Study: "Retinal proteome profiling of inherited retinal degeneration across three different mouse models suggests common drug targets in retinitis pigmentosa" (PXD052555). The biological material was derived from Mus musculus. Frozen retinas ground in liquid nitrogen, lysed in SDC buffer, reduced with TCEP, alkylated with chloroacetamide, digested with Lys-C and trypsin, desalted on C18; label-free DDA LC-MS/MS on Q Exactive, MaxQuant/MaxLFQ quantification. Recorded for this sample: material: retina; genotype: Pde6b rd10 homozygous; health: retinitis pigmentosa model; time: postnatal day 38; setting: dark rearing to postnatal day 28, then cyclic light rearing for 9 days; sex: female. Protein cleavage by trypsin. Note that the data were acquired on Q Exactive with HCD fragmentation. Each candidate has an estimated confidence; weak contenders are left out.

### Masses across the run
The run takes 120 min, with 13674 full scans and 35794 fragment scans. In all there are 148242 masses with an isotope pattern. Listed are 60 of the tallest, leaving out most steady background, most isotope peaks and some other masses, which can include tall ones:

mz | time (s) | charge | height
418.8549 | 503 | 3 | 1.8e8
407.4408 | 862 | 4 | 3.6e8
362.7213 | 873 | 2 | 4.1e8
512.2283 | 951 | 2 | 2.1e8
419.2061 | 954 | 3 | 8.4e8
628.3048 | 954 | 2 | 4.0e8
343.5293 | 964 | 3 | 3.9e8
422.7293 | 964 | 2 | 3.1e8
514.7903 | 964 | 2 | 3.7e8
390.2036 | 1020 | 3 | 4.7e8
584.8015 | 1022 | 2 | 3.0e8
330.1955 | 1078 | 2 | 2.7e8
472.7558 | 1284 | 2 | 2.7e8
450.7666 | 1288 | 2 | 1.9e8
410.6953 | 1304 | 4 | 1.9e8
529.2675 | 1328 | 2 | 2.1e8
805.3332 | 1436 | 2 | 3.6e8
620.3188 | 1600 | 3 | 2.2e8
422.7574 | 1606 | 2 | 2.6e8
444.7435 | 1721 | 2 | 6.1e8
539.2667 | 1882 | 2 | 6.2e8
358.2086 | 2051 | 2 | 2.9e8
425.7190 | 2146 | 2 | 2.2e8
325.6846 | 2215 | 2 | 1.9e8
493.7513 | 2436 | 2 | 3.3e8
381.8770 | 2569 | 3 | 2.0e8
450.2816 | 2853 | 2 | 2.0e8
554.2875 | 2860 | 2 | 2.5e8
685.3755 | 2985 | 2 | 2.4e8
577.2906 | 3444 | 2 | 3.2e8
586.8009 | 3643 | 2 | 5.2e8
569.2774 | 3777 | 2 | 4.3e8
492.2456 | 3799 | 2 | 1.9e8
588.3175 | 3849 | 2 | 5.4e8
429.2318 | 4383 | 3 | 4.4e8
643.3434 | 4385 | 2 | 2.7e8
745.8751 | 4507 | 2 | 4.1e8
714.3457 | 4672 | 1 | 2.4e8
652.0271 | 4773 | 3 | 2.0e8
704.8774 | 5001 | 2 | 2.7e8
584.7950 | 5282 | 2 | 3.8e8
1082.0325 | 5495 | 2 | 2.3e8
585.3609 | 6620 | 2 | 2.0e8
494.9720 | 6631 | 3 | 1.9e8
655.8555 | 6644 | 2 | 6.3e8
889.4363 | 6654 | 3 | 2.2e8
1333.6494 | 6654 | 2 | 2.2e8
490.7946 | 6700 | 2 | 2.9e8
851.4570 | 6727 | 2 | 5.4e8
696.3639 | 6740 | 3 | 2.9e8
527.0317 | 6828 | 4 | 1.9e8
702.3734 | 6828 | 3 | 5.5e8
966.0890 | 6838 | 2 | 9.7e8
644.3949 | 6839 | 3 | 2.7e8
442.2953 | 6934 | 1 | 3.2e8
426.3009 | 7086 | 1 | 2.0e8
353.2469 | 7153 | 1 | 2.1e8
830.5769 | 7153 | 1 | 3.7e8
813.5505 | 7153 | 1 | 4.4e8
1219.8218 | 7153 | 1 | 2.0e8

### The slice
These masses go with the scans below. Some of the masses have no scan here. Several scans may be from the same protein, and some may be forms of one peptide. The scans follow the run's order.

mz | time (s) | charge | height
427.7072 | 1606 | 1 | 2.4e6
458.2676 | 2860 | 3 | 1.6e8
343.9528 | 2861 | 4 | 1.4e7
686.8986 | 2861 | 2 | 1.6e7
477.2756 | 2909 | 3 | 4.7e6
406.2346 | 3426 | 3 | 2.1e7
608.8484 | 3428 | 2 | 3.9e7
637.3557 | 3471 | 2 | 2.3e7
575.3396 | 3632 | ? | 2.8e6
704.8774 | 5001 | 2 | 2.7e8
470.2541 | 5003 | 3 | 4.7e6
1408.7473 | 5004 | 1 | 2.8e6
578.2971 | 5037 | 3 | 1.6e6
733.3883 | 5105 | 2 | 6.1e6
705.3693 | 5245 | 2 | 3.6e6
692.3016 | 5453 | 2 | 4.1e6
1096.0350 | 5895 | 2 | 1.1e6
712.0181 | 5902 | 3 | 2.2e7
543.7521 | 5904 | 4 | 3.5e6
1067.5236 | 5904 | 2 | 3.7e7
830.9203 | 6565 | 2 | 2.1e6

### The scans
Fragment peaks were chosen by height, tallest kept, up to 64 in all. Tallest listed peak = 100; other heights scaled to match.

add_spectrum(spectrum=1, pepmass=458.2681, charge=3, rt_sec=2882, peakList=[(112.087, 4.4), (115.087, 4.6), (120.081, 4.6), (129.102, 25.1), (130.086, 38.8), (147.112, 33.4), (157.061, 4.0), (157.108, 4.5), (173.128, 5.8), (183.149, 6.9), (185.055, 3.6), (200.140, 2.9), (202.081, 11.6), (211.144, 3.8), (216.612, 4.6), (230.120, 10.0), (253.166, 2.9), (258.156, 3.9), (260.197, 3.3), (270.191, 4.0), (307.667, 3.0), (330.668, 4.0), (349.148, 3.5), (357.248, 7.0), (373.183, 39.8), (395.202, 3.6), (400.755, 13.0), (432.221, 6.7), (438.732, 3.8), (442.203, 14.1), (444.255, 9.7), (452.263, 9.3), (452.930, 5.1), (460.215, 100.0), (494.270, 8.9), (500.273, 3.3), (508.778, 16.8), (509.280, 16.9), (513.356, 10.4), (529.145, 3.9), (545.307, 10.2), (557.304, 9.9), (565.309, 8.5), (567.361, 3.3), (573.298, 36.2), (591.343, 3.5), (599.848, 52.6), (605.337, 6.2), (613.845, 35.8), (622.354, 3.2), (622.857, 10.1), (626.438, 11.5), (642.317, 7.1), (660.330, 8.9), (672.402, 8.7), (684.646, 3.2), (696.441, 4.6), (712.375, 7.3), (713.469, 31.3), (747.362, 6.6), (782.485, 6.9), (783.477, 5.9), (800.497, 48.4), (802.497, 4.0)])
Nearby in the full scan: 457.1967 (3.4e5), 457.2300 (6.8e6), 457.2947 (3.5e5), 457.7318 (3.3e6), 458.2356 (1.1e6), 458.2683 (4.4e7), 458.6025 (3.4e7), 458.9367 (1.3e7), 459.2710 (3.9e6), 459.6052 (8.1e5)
Fragment matches:
| m/z | ion |
|---|---|
| 112.09 | imm. R-NH3 |
| 129.10 | y1-H2O |
| 130.09 | y1-NH3 |
| 147.11 | y1 |
| 183.15 | internal PI-CO |
| 211.14 | internal PI |
| 258.16 | b2 |
| 260.20 | y2 |
| 270.19 | internal LR |
| 330.67 | b6^2 |
| 357.25 | y3 |
| 373.18 | b3 |
| 400.76 | y7^2 |
| 432.22 | a4 |
| 442.20 | b4-H2O |
| 444.26 | internal SSLR |
| 452.26 | prec-H2O^3 |
| 460.22 | b4 |
| 508.78 | b9^2 |
| 509.28 | b9^2 13C |
| 513.36 | y4 |
| 545.31 | a5 |
| 557.30 | b10^2 |
| 573.30 | b5 |
| 599.85 | y11-H2O^2 |
| 605.34 | b11-NH3^2 |
| 613.85 | b11^2 |
| 626.44 | y5 |
| 642.32 | b6-H2O |
| 660.33 | b6 |
| 696.44 | y6-NH3 |
| 713.47 | y6 |
| 747.36 | b7 |
| 782.49 | y7-H2O |
| 783.48 | y7-NH3 |
| 800.50 | y7 |
Top hit: RTDSLSSLRPIK, 99%
Source protein: Beta-crystallin B2 (Crybb2, P62696)

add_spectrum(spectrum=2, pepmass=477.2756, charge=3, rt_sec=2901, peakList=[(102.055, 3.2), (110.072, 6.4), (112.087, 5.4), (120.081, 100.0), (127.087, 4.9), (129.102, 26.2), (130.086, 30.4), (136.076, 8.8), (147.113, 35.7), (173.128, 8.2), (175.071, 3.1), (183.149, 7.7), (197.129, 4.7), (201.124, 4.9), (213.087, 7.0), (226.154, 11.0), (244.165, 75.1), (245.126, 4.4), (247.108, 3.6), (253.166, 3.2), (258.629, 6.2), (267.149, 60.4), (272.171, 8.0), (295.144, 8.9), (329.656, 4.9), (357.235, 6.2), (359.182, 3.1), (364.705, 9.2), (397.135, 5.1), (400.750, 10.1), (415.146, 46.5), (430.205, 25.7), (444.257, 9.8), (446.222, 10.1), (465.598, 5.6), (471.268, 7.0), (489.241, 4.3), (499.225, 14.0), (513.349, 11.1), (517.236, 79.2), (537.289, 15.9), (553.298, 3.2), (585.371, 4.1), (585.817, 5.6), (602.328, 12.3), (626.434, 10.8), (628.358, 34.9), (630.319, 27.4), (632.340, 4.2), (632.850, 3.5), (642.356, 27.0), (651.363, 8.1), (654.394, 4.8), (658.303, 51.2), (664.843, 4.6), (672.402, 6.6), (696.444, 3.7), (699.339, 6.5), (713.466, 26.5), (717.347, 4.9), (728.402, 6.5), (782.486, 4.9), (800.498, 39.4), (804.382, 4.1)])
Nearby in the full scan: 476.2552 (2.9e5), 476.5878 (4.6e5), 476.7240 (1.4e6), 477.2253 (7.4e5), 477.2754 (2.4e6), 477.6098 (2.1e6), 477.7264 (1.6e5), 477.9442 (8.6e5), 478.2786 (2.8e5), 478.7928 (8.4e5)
Compared with scan 1, this peptide measures about 57.02 Da heavier. Shared peaks include scan 1's y1, y4, y5, y6, y7 and y7^2. Moved by the same mass, divided by the ion's charge: scan 1's b3 to 430.21, b4 to 517.24, b5 to 630.32, b6 to 717.35, b6^2 to 359.18.
Fragment matches:
| m/z | ion |
|---|---|
| 112.09 | imm. R-NH3 |
| 129.10 | y1-H2O |
| 130.09 | y1-NH3 |
| 147.11 | y1 |
| 357.24 | y6^2 |
| 359.18 | b6^2 |
| 400.75 | y7^2 |
| 430.21 | b3 |
| 444.26 | internal SSLR |
| 471.27 | prec-H2O^3 |
| 489.24 | a4 |
| 499.23 | b4-H2O |
| 513.35 | y4 |
| 517.24 | b4 |
| 537.29 | b9^2 |
| 585.82 | b10^2 |
| 602.33 | a5 |
| 626.43 | y5 |
| 630.32 | b5 |
| 642.36 | b11^2 |
| 696.44 | y6-NH3 |
| 699.34 | b6-H2O |
| 713.47 | y6 |
| 717.35 | b6 |
| 782.49 | y7-H2O |
| 800.50 | y7 |
| 804.38 | b7 |
Top hit: [+57.0215]-RTDSLSSLRPIK, 55%; or RTD[+57.0215]SLSSLRPIK, 10%
Source protein: Beta-crystallin B2 (Crybb2, P62696), if the peptide is right

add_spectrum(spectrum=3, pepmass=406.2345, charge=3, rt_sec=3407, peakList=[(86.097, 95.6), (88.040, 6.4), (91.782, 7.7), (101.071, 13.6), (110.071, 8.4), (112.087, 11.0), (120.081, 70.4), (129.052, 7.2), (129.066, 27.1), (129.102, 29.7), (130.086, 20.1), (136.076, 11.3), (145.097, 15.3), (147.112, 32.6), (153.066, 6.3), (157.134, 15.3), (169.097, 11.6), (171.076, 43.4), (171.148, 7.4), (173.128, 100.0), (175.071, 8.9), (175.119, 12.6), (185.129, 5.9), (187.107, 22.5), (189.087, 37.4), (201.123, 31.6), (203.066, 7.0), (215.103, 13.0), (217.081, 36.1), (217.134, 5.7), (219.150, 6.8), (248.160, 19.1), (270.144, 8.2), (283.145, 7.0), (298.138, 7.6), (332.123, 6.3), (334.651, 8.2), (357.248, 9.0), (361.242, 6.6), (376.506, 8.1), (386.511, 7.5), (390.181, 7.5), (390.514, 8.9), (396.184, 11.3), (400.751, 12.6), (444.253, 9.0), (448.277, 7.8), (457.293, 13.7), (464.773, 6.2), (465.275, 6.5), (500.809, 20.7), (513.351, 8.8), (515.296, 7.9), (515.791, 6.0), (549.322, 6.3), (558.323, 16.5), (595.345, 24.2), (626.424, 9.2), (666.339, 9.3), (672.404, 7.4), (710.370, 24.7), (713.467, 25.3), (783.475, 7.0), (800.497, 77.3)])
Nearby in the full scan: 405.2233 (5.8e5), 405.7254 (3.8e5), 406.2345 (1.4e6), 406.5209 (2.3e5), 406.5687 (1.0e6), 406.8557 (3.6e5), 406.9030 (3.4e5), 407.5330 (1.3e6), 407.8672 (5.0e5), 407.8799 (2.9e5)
Relative to scan 1, the neutral mass is about 156.10 Da lighter. The peaks in common include scan 1's y1, y3, y4, y6, y7 and y7^2. Shifted by that mass: scan 1's b3 to 217.08 (b2 here).
Fragment matches:
| m/z | ion |
|---|---|
| 86.10 | imm. L/I |
| 88.04 | imm. D |
| 112.09 | imm. R-NH3 |
| 129.10 | y1-H2O |
| 130.09 | y1-NH3 |
| 147.11 | y1 |
| 189.09 | a2 |
| 217.08 | b2 |
| 357.25 | y3 |
| 400.75 | y7^2 |
| 444.25 | internal SSLR |
| 457.29 | y8^2 |
| 500.81 | y9^2 |
| 513.35 | y4 |
| 549.32 | y10-H2O^2 |
| 558.32 | y10^2 |
| 713.47 | y6 |
| 783.48 | y7-NH3 |
| 800.50 | y7 |
Top hit: TDSLSSLRPIK, 99%
Source protein: Beta-crystallin B2 (Crybb2, P62696)

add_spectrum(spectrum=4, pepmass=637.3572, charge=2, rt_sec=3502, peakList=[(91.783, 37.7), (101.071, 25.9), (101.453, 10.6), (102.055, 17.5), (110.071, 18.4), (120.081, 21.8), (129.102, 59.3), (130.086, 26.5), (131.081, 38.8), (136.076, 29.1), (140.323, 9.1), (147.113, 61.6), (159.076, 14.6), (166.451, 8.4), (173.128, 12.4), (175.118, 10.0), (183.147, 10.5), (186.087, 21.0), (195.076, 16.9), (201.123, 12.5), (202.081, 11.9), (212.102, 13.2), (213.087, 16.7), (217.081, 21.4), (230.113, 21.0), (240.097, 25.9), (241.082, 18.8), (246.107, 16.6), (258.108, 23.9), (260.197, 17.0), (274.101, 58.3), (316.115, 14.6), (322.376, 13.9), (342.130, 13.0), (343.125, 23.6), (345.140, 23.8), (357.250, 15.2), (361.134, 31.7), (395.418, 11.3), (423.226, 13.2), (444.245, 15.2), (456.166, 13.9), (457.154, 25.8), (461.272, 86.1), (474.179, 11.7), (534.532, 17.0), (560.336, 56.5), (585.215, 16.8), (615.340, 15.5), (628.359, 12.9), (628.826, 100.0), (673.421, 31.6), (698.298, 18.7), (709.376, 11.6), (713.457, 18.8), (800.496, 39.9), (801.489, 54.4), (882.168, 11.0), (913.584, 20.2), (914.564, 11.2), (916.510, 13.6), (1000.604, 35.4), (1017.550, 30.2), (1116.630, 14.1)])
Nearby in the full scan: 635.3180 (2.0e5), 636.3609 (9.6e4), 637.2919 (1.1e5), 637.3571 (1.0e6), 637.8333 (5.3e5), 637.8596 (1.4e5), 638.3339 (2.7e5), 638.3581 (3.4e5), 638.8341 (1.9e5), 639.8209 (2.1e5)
Compared with scan 3, this peptide measures about 57.02 Da heavier. The peaks in common include scan 3's y1, y3, y6 and y7. Moved by the same mass: that scan's b2 to 274.10.
Fragment matches:
| m/z | ion |
|---|---|
| 129.10 | y1-H2O |
| 130.09 | y1-NH3 |
| 131.08 | a1 |
| 147.11 | y1 |
| 159.08 | b1 |
| 246.11 | a2 |
| 260.20 | y2 |
| 274.10 | b2 |
| 343.13 | b3-H2O |
| 357.25 | y3 |
| 361.13 | b3 |
| 628.36 | prec-H2O^2 |
| 713.46 | y6 |
| 800.50 | y7 |
| 913.58 | y8 |
| 1000.60 | y9 |
Top hit: [+57.0215]-TDSLSSLRPIK, 80%; or TD[+57.0215]SLSSLRPIK, 5%
Source protein: Beta-crystallin B2 (Crybb2, P62696)

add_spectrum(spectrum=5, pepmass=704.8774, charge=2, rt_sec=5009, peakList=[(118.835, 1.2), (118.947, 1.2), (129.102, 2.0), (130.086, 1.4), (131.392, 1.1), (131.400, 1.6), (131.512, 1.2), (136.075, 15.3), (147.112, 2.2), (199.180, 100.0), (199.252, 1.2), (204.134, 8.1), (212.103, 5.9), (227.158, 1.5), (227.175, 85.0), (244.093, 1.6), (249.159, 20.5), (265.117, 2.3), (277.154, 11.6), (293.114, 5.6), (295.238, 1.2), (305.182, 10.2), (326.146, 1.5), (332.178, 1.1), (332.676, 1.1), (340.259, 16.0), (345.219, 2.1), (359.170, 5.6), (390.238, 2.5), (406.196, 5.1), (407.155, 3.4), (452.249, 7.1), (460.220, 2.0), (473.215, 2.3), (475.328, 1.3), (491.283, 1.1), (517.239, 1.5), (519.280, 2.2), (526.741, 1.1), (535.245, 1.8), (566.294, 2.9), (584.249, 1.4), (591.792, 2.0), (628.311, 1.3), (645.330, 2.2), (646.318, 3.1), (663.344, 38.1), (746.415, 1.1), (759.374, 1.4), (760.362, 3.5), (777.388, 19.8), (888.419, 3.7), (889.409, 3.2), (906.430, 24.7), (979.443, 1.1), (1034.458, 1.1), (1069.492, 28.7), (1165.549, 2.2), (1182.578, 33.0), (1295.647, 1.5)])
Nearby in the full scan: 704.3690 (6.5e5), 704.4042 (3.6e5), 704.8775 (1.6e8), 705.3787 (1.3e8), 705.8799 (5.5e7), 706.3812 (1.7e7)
Fragment matches:
| m/z | ion |
|---|---|
| 129.10 | y1-H2O |
| 130.09 | y1-NH3 |
| 136.08 | imm. Y |
| 147.11 | y1 |
| 199.18 | a2 |
| 204.13 | y2 |
| 212.10 | internal NP |
| 227.18 | b2 |
| 244.09 | internal EN |
| 249.16 | internal LY-CO |
| 265.12 | internal YE-CO |
| 277.15 | internal LY |
| 293.11 | internal YE |
| 305.18 | y3 |
| 326.15 | internal NPN |
| 332.18 | y6^2 |
| 340.26 | b3 |
| 359.17 | internal PNF |
| 390.24 | internal ILY |
| 406.20 | internal LYE |
| 407.16 | internal YEN |
| 452.25 | y4 |
| 460.22 | internal PNFT |
| 473.22 | internal NPNF |
| 517.24 | internal PNFTG |
| 519.28 | internal ILYE |
| 526.74 | y9-NH3^2 |
| 535.25 | y9^2 |
| 566.29 | y5 |
| 591.79 | y10^2 |
| 645.33 | y6-H2O |
| 646.32 | y6-NH3 |
| 663.34 | y6 |
| 759.37 | y7-H2O |
| 760.36 | y7-NH3 |
| 777.39 | y7 |
| 888.42 | y8-H2O |
| 889.41 | y8-NH3 |
| 906.43 | y8 |
| 1069.49 | y9 |
| 1165.55 | y10-NH3 |
| 1182.58 | y10 |
Top hit: IILYENPNFTGK, 99%
Source protein: Beta-crystallin B2 (Crybb2, P62696)

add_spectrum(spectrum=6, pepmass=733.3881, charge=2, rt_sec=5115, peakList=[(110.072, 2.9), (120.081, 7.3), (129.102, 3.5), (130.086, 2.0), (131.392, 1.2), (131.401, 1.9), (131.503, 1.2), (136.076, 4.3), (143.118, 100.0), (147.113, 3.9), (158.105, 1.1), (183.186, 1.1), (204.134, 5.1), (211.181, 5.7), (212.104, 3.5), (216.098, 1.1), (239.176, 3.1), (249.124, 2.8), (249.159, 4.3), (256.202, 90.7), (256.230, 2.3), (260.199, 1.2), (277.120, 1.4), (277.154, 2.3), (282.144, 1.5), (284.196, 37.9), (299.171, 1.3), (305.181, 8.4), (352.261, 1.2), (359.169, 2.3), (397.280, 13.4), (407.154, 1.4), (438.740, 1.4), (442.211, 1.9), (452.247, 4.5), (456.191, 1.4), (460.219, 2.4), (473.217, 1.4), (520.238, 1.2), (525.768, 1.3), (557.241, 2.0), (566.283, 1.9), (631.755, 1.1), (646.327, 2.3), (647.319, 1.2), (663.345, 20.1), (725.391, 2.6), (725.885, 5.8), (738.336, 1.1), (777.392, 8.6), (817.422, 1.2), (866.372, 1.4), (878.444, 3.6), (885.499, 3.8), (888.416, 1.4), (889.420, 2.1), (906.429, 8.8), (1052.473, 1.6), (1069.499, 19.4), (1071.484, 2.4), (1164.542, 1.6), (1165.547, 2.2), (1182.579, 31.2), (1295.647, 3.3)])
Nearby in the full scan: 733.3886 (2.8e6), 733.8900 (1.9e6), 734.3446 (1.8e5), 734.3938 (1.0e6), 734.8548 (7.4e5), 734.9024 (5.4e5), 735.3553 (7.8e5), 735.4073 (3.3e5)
Relative to scan 5, the neutral mass is about 57.02 Da heavier. Shared peaks include that scan's y2, y3, y4, y6, y7, y8, y9 and y10. Shifted by that mass: scan 5's b2 to 284.20, b3 to 397.28.
Fragment matches:
| m/z | ion |
|---|---|
| 120.08 | imm. F |
| 129.10 | y1-H2O |
| 130.09 | y1-NH3 |
| 136.08 | imm. Y |
| 143.12 | a1 |
| 147.11 | y1 |
| 204.13 | y2 |
| 212.10 | internal NP |
| 249.12 | internal FT |
| 249.16 | internal LY-CO |
| 256.20 | a2 |
| 277.15 | internal LY |
| 284.20 | b2 |
| 305.18 | y3 |
| 359.17 | internal PNF |
| 397.28 | b3 |
| 407.15 | internal YEN |
| 452.25 | y4 |
| 460.22 | internal PNFT |
| 473.22 | internal NPNF |
| 520.24 | internal LYEN |
| 663.35 | y6 |
| 777.39 | y7 |
| 888.42 | y8-H2O |
| 906.43 | y8 |
| 1052.47 | y9-NH3 |
| 1069.50 | y9 |
| 1165.55 | y10-NH3 |
| 1182.58 | y10 |
Top hit: [+57.0215]-IILYENPNFTGK, 70%
Source protein: Beta-crystallin B2 (Crybb2, P62696), if the peptide is right

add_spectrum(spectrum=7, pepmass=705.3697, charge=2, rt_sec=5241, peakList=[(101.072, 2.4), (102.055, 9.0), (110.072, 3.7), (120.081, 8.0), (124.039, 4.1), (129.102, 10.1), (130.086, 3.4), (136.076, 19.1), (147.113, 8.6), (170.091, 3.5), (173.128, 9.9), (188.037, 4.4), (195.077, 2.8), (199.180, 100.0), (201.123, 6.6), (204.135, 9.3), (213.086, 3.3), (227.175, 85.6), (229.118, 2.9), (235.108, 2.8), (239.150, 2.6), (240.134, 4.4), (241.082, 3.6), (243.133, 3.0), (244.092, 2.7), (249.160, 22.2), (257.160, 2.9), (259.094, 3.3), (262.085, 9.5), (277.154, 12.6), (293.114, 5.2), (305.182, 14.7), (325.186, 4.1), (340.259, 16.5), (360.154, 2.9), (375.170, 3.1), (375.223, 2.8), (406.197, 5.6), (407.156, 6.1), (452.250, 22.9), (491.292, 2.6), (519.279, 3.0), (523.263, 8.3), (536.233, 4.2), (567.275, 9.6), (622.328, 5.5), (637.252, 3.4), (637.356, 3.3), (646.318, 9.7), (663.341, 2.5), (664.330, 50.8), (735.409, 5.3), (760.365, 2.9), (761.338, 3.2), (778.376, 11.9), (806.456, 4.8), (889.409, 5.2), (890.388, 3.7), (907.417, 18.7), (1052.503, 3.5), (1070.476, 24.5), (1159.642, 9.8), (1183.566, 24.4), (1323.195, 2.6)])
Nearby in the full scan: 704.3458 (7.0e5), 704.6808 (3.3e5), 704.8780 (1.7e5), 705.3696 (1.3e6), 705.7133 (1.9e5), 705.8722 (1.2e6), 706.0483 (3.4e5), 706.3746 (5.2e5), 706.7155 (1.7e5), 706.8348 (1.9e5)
Relative to scan 5, the neutral mass is about 0.98 Da heavier. The peaks in common include scan 5's b2, b3, y1, y2, y3 and y4. Shifted by that mass: that scan's y5 to 567.28, y6 to 664.33, y7 to 778.38, y8 to 907.42, y9 to 1070.48.
Fragment matches:
| m/z | ion |
|---|---|
| 102.06 | imm. E |
| 120.08 | imm. F |
| 129.10 | y1-H2O |
| 130.09 | y1-NH3 |
| 136.08 | imm. Y |
| 147.11 | y1 |
| 199.18 | a2 |
| 204.14 | y2 |
| 213.09 | internal PN[+0.9840] |
| 227.18 | b2 |
| 244.09 | internal EN |
| 249.16 | internal LY-CO |
| 277.15 | internal LY |
| 293.11 | internal YE |
| 305.18 | y3 |
| 340.26 | b3 |
| 360.15 | internal PN[+0.9840]F |
| 406.20 | internal LYE |
| 407.16 | internal YEN |
| 452.25 | y4 |
| 519.28 | internal ILYE |
| 567.28 | y5 |
| 646.32 | y6-H2O |
| 664.33 | y6 |
| 760.37 | y7-H2O |
| 778.38 | y7 |
| 889.41 | y8-H2O |
| 890.39 | y8-NH3 |
| 907.42 | y8 |
| 1070.48 | y9 |
| 1183.57 | y10 |
Top hit: IILYENPN[+0.9840]FTGK, 99%
Source protein: Beta-crystallin B2 (Crybb2, P62696)

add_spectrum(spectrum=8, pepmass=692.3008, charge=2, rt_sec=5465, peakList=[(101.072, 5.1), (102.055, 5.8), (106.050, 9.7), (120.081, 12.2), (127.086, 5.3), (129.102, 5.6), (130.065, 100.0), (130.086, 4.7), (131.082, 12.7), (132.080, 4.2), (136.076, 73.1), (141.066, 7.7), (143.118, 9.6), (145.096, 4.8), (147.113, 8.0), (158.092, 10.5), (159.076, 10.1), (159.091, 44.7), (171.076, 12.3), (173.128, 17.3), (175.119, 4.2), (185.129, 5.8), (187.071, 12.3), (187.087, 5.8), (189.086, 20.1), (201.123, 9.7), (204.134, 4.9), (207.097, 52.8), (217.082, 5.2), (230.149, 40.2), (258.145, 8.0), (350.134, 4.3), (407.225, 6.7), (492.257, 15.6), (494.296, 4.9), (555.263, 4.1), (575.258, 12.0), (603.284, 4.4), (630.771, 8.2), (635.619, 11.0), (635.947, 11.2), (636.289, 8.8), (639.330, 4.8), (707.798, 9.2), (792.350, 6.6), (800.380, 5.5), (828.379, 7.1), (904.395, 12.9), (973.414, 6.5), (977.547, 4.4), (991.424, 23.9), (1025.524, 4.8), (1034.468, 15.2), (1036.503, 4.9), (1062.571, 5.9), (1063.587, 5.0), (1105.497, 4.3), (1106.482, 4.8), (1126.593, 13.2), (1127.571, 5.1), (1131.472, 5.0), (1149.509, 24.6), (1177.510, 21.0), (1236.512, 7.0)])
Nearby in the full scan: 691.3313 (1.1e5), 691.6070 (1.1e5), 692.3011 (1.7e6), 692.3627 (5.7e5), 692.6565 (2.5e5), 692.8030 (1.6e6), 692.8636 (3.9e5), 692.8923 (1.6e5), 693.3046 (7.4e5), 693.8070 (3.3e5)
Fragment matches:
| m/z | ion |
|---|---|
| 102.06 | imm. E |
| 106.05 | y1 |
| 136.08 | imm. Y |
| 159.08 | a2 |
| 159.09 | imm. W |
| 187.07 | b2 |
| 189.09 | y2-H2O |
| 207.10 | y2 |
| 350.13 | b3 |
| 555.26 | internal PRWD |
| 603.28 | b5 |
| 630.77 | b10-H2O^2 |
| 828.38 | internal PRWDSW |
| 904.40 | b7 |
| 973.41 | b8-H2O |
| 991.42 | b8 |
| 1034.47 | y8 |
| 1149.51 | a9 |
| 1177.51 | b9 |
Top hit: GEYPRWDSWTS, 99%
Source protein: Beta-crystallin B2 (Crybb2, P62696)

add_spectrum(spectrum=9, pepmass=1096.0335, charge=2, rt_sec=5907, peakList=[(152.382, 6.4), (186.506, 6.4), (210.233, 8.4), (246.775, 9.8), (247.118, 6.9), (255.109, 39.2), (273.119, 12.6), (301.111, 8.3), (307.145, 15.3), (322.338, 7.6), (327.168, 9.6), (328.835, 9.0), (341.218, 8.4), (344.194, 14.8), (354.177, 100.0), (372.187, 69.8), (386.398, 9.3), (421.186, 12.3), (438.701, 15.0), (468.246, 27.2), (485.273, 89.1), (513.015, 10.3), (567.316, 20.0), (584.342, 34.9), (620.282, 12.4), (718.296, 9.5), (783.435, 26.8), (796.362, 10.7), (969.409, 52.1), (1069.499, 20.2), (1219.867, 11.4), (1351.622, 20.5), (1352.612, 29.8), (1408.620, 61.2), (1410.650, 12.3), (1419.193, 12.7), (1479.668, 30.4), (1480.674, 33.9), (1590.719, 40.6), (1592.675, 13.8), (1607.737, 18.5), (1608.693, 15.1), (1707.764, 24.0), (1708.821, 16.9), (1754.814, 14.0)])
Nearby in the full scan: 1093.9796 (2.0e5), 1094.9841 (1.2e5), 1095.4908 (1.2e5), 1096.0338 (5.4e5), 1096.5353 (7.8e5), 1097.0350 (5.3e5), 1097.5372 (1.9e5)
Fragment matches:
| m/z | ion |
|---|---|
| 255.11 | b3-H2O |
| 273.12 | b3 |
| 307.15 | y2 |
| 341.22 | internal LVQ |
| 344.19 | a4 |
| 354.18 | b4-H2O |
| 372.19 | b4 |
| 421.19 | y3 |
| 485.27 | b5 |
| 584.34 | b6 |
| 620.28 | y5 |
| 783.44 | b8 |
| 969.41 | y8 |
| 1408.62 | y12 |
| 1479.67 | y13 |
| 1480.67 | y13 13C |
| 1607.74 | y14 |
Top hit: [+57.0215]-AGSVLVQAGPWVGYEQANC[+57.0215]K, 60%
Source protein: Beta-crystallin B2 (Crybb2, P62696), if the peptide is right

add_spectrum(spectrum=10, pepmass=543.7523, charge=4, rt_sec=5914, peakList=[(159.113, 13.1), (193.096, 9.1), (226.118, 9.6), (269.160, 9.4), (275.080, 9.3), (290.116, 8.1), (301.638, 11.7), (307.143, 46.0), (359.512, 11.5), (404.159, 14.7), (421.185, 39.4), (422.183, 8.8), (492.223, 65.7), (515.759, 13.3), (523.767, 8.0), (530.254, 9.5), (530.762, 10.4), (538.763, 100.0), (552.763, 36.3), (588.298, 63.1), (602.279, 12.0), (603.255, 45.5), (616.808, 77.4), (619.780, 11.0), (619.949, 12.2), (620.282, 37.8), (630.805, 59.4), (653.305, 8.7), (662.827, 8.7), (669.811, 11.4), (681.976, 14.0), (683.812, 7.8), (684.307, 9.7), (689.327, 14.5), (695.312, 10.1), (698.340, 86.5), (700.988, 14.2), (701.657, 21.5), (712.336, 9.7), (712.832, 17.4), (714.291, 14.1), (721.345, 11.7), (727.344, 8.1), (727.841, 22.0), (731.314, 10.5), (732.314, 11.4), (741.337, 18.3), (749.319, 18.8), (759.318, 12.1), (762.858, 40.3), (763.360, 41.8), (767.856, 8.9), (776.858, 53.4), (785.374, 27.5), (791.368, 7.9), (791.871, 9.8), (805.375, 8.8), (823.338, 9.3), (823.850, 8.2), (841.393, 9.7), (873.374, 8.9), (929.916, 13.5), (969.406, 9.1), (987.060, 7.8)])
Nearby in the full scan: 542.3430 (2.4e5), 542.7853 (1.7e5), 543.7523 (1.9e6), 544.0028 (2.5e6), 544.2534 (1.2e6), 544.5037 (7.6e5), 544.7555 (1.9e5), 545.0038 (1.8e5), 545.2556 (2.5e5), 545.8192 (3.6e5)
Fragment matches: nothing assigned
Top hit: no confident match

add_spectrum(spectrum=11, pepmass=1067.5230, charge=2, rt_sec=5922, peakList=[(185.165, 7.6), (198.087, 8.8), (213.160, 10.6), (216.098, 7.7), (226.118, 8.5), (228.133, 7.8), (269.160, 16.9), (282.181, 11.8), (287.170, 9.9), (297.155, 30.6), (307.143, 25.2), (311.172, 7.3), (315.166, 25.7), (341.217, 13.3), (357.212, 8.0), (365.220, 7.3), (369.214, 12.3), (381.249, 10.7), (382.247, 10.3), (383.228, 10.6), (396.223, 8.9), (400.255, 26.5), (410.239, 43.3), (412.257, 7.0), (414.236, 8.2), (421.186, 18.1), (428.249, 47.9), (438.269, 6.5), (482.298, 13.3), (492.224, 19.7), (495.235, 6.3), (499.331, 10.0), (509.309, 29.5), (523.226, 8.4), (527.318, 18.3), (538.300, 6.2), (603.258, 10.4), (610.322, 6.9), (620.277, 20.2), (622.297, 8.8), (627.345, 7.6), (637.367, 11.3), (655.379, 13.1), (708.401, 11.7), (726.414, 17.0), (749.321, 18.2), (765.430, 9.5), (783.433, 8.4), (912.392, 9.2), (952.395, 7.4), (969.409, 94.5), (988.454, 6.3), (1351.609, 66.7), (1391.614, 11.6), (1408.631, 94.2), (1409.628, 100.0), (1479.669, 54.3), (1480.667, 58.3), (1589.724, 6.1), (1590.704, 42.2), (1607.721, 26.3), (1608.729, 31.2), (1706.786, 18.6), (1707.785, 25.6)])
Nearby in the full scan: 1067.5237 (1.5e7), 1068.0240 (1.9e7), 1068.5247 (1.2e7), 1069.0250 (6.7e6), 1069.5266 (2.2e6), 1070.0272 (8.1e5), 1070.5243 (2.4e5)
Fragment matches:
| m/z | ion |
|---|---|
| 185.17 | internal VL-CO |
| 198.09 | b3-H2O |
| 213.16 | internal VL |
| 216.10 | b3 |
| 226.12 | internal AGP |
| 228.13 | internal VQ |
| 287.17 | a4 |
| 297.16 | b4-H2O |
| 307.14 | y2 |
| 315.17 | b4 |
| 341.22 | internal LVQ |
| 357.21 | internal GSVL |
| 400.26 | a5 |
| 410.24 | b5-H2O |
| 412.26 | internal LVQA |
| 421.19 | y3 |
| 428.25 | b5 |
| 492.22 | y4 |
| 509.31 | b6-H2O |
| 527.32 | b6 |
| 603.26 | y5-NH3 |
| 620.28 | y5 |
| 637.37 | b7-H2O |
| 655.38 | b7 |
| 708.40 | b8-H2O |
| 726.41 | b8 |
| 749.32 | y6 |
| 765.43 | b9-H2O |
| 783.43 | b9 |
| 912.39 | y7 |
| 969.41 | y8 |
| 1351.61 | y11 |
| 1391.61 | y12-NH3 |
| 1408.63 | y12 |
| 1409.63 | y12 13C |
| 1479.67 | y13 |
| 1480.67 | y13 13C |
| 1589.72 | y14-H2O |
| 1590.70 | y14-NH3 |
| 1607.72 | y14 |
| 1608.73 | y14 13C |
| 1706.79 | y15 |
| 1707.79 | y15 13C |
Top hit: AGSVLVQAGPWVGYEQANC[+57.0215]K, 99%
Source protein: Beta-crystallin B2 (Crybb2, P62696)

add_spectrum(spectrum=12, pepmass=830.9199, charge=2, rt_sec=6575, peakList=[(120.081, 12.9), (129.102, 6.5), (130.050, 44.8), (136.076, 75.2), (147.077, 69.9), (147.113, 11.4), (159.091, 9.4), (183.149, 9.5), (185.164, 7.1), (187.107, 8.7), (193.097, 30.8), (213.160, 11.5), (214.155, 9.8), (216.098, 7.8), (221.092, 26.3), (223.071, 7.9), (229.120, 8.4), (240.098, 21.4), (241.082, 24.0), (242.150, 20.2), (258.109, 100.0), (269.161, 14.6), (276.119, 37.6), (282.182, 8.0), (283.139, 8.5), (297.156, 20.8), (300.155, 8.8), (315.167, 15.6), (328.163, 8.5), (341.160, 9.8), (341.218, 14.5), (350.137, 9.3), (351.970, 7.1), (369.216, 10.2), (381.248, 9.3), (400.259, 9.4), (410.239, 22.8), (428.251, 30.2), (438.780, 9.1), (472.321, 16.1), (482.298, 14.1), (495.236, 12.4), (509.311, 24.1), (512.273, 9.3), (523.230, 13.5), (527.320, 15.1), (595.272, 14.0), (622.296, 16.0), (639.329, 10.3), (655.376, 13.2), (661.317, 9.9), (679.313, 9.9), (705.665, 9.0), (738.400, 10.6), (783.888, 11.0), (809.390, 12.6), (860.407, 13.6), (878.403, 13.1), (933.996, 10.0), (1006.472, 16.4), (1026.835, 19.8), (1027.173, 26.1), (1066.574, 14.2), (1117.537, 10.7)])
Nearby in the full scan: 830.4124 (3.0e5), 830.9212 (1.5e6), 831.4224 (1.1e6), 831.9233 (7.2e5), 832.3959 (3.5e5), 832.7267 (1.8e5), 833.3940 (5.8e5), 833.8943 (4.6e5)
Compared with scan 11, the neutral mass is about 473.21 Da lighter. The peaks in common include scan 11's b3, b4, b5, b6 and b7. Moved by the same mass: scan 11's y5 to 147.08 (y1 here), y6 to 276.12 (y2 here), y11 to 878.40 (y7 here), y13 to 1006.47 (y9 here).
Fragment matches:
| m/z | ion |
|---|---|
| 130.05 | y1-NH3 |
| 136.08 | imm. Y |
| 147.08 | y1 |
| 159.09 | imm. W |
| 185.16 | internal VL-CO |
| 187.11 | internal SV |
| 193.10 | internal GY-CO |
| 213.16 | internal VL |
| 216.10 | b3 |
| 221.09 | internal GY |
| 258.11 | y2-H2O |
| 276.12 | y2 |
| 297.16 | b4-H2O |
| 315.17 | b4 |
| 341.16 | internal GPW |
| 341.22 | internal LVQ |
| 350.14 | internal GYE |
| 400.26 | a5 |
| 410.24 | b5-H2O |
| 428.25 | b5 |
| 509.31 | b6-H2O |
| 527.32 | b6 |
| 595.27 | y5 |
| 655.38 | b7 |
| 878.40 | y7 |
| 1006.47 | y9 |
| 1066.57 | b11 |
Top hit: AGSVLVQAGPWVGYEQ, 99%
Source protein: Beta-crystallin B2 (Crybb2, P62696)

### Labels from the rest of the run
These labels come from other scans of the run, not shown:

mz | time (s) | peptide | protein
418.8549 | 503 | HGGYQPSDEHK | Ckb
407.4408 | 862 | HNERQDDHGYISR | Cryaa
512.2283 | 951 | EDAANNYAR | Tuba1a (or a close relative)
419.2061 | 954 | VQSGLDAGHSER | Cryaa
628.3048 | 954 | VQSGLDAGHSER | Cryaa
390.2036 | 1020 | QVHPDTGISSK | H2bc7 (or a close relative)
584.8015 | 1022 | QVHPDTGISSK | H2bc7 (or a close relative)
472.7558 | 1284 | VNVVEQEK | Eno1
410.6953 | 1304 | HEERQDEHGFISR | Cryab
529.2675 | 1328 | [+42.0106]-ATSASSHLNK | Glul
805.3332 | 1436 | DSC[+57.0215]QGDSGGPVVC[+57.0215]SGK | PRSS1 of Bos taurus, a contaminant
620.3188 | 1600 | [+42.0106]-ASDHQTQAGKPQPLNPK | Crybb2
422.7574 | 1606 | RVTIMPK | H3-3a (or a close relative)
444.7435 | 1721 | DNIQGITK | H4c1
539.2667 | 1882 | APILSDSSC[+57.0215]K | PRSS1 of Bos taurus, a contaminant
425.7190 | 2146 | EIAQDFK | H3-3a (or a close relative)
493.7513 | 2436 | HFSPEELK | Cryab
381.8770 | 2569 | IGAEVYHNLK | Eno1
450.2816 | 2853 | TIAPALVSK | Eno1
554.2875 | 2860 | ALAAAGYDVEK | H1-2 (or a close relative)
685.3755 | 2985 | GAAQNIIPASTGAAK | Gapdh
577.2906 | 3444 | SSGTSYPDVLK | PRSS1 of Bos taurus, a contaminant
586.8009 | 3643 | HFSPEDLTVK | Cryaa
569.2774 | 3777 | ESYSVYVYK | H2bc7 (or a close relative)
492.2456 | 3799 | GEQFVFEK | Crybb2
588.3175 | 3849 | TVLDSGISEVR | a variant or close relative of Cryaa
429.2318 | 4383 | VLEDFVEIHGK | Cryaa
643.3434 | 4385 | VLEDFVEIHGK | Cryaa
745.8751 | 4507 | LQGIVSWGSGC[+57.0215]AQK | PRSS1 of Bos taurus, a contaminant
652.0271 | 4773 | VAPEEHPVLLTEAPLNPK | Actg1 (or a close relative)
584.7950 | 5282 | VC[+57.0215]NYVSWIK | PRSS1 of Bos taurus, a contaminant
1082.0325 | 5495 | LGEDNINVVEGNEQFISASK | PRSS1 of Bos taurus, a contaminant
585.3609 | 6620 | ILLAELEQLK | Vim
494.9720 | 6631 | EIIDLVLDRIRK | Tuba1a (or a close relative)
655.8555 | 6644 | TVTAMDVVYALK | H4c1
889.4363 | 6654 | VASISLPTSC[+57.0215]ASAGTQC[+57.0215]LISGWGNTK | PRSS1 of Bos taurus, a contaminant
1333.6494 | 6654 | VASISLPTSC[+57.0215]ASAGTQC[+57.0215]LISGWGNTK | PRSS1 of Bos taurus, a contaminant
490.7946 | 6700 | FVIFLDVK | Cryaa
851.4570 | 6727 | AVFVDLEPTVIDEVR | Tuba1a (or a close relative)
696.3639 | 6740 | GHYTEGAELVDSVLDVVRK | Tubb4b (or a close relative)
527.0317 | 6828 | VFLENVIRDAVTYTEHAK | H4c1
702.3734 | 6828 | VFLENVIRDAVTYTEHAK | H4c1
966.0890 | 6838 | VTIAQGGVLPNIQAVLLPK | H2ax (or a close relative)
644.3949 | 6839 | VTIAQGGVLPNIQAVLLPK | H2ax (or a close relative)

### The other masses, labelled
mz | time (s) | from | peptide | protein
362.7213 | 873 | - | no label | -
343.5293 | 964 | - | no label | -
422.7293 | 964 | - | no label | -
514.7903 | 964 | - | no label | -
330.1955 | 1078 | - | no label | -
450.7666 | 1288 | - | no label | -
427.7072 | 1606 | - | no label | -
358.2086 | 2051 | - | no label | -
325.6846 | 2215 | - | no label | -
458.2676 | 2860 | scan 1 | RTDSLSSLRPIK | Crybb2
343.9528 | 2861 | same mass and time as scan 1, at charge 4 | RTDSLSSLRPIK | Crybb2
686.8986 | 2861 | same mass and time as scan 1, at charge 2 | RTDSLSSLRPIK | Crybb2
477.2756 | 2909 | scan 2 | [+57.0215]-RTDSLSSLRPIK (uncertain) | Crybb2, if the peptide is right
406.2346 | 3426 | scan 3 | TDSLSSLRPIK | Crybb2
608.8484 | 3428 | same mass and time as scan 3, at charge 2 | TDSLSSLRPIK | Crybb2
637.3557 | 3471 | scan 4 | [+57.0215]-TDSLSSLRPIK (site uncertain) | Crybb2
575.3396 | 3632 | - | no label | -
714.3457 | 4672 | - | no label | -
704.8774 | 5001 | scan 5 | IILYENPNFTGK | Crybb2
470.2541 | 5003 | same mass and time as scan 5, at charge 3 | IILYENPNFTGK | Crybb2
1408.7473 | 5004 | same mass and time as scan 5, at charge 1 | IILYENPNFTGK | Crybb2
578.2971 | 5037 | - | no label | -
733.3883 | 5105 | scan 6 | [+57.0215]-IILYENPNFTGK (uncertain) | Crybb2, if the peptide is right
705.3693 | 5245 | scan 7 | IILYENPN[+0.9840]FTGK | Crybb2
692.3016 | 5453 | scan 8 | GEYPRWDSWTS | Crybb2
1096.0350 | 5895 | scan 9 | [+57.0215]-AGSVLVQAGPWVGYEQANC[+57.0215]K (uncertain) | Crybb2, if the peptide is right
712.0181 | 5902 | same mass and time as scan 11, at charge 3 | AGSVLVQAGPWVGYEQANC[+57.0215]K | Crybb2
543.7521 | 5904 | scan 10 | no label | -
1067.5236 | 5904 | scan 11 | AGSVLVQAGPWVGYEQANC[+57.0215]K | Crybb2
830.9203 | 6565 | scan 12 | AGSVLVQAGPWVGYEQ | Crybb2
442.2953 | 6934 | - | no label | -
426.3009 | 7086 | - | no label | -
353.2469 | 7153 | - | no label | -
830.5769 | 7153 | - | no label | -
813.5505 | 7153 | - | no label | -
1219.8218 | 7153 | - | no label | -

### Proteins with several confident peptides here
- Scans 1, 3, 4, 5, 7, 8, 11 and 12: 6 peptides of Beta-crystallin B2 (Crybb2, P62696). These scans cover residues 49-68, 77-87, 90-101 and 109-120 of its 205 residues. Scans 2, 6 and 9 may belong here too.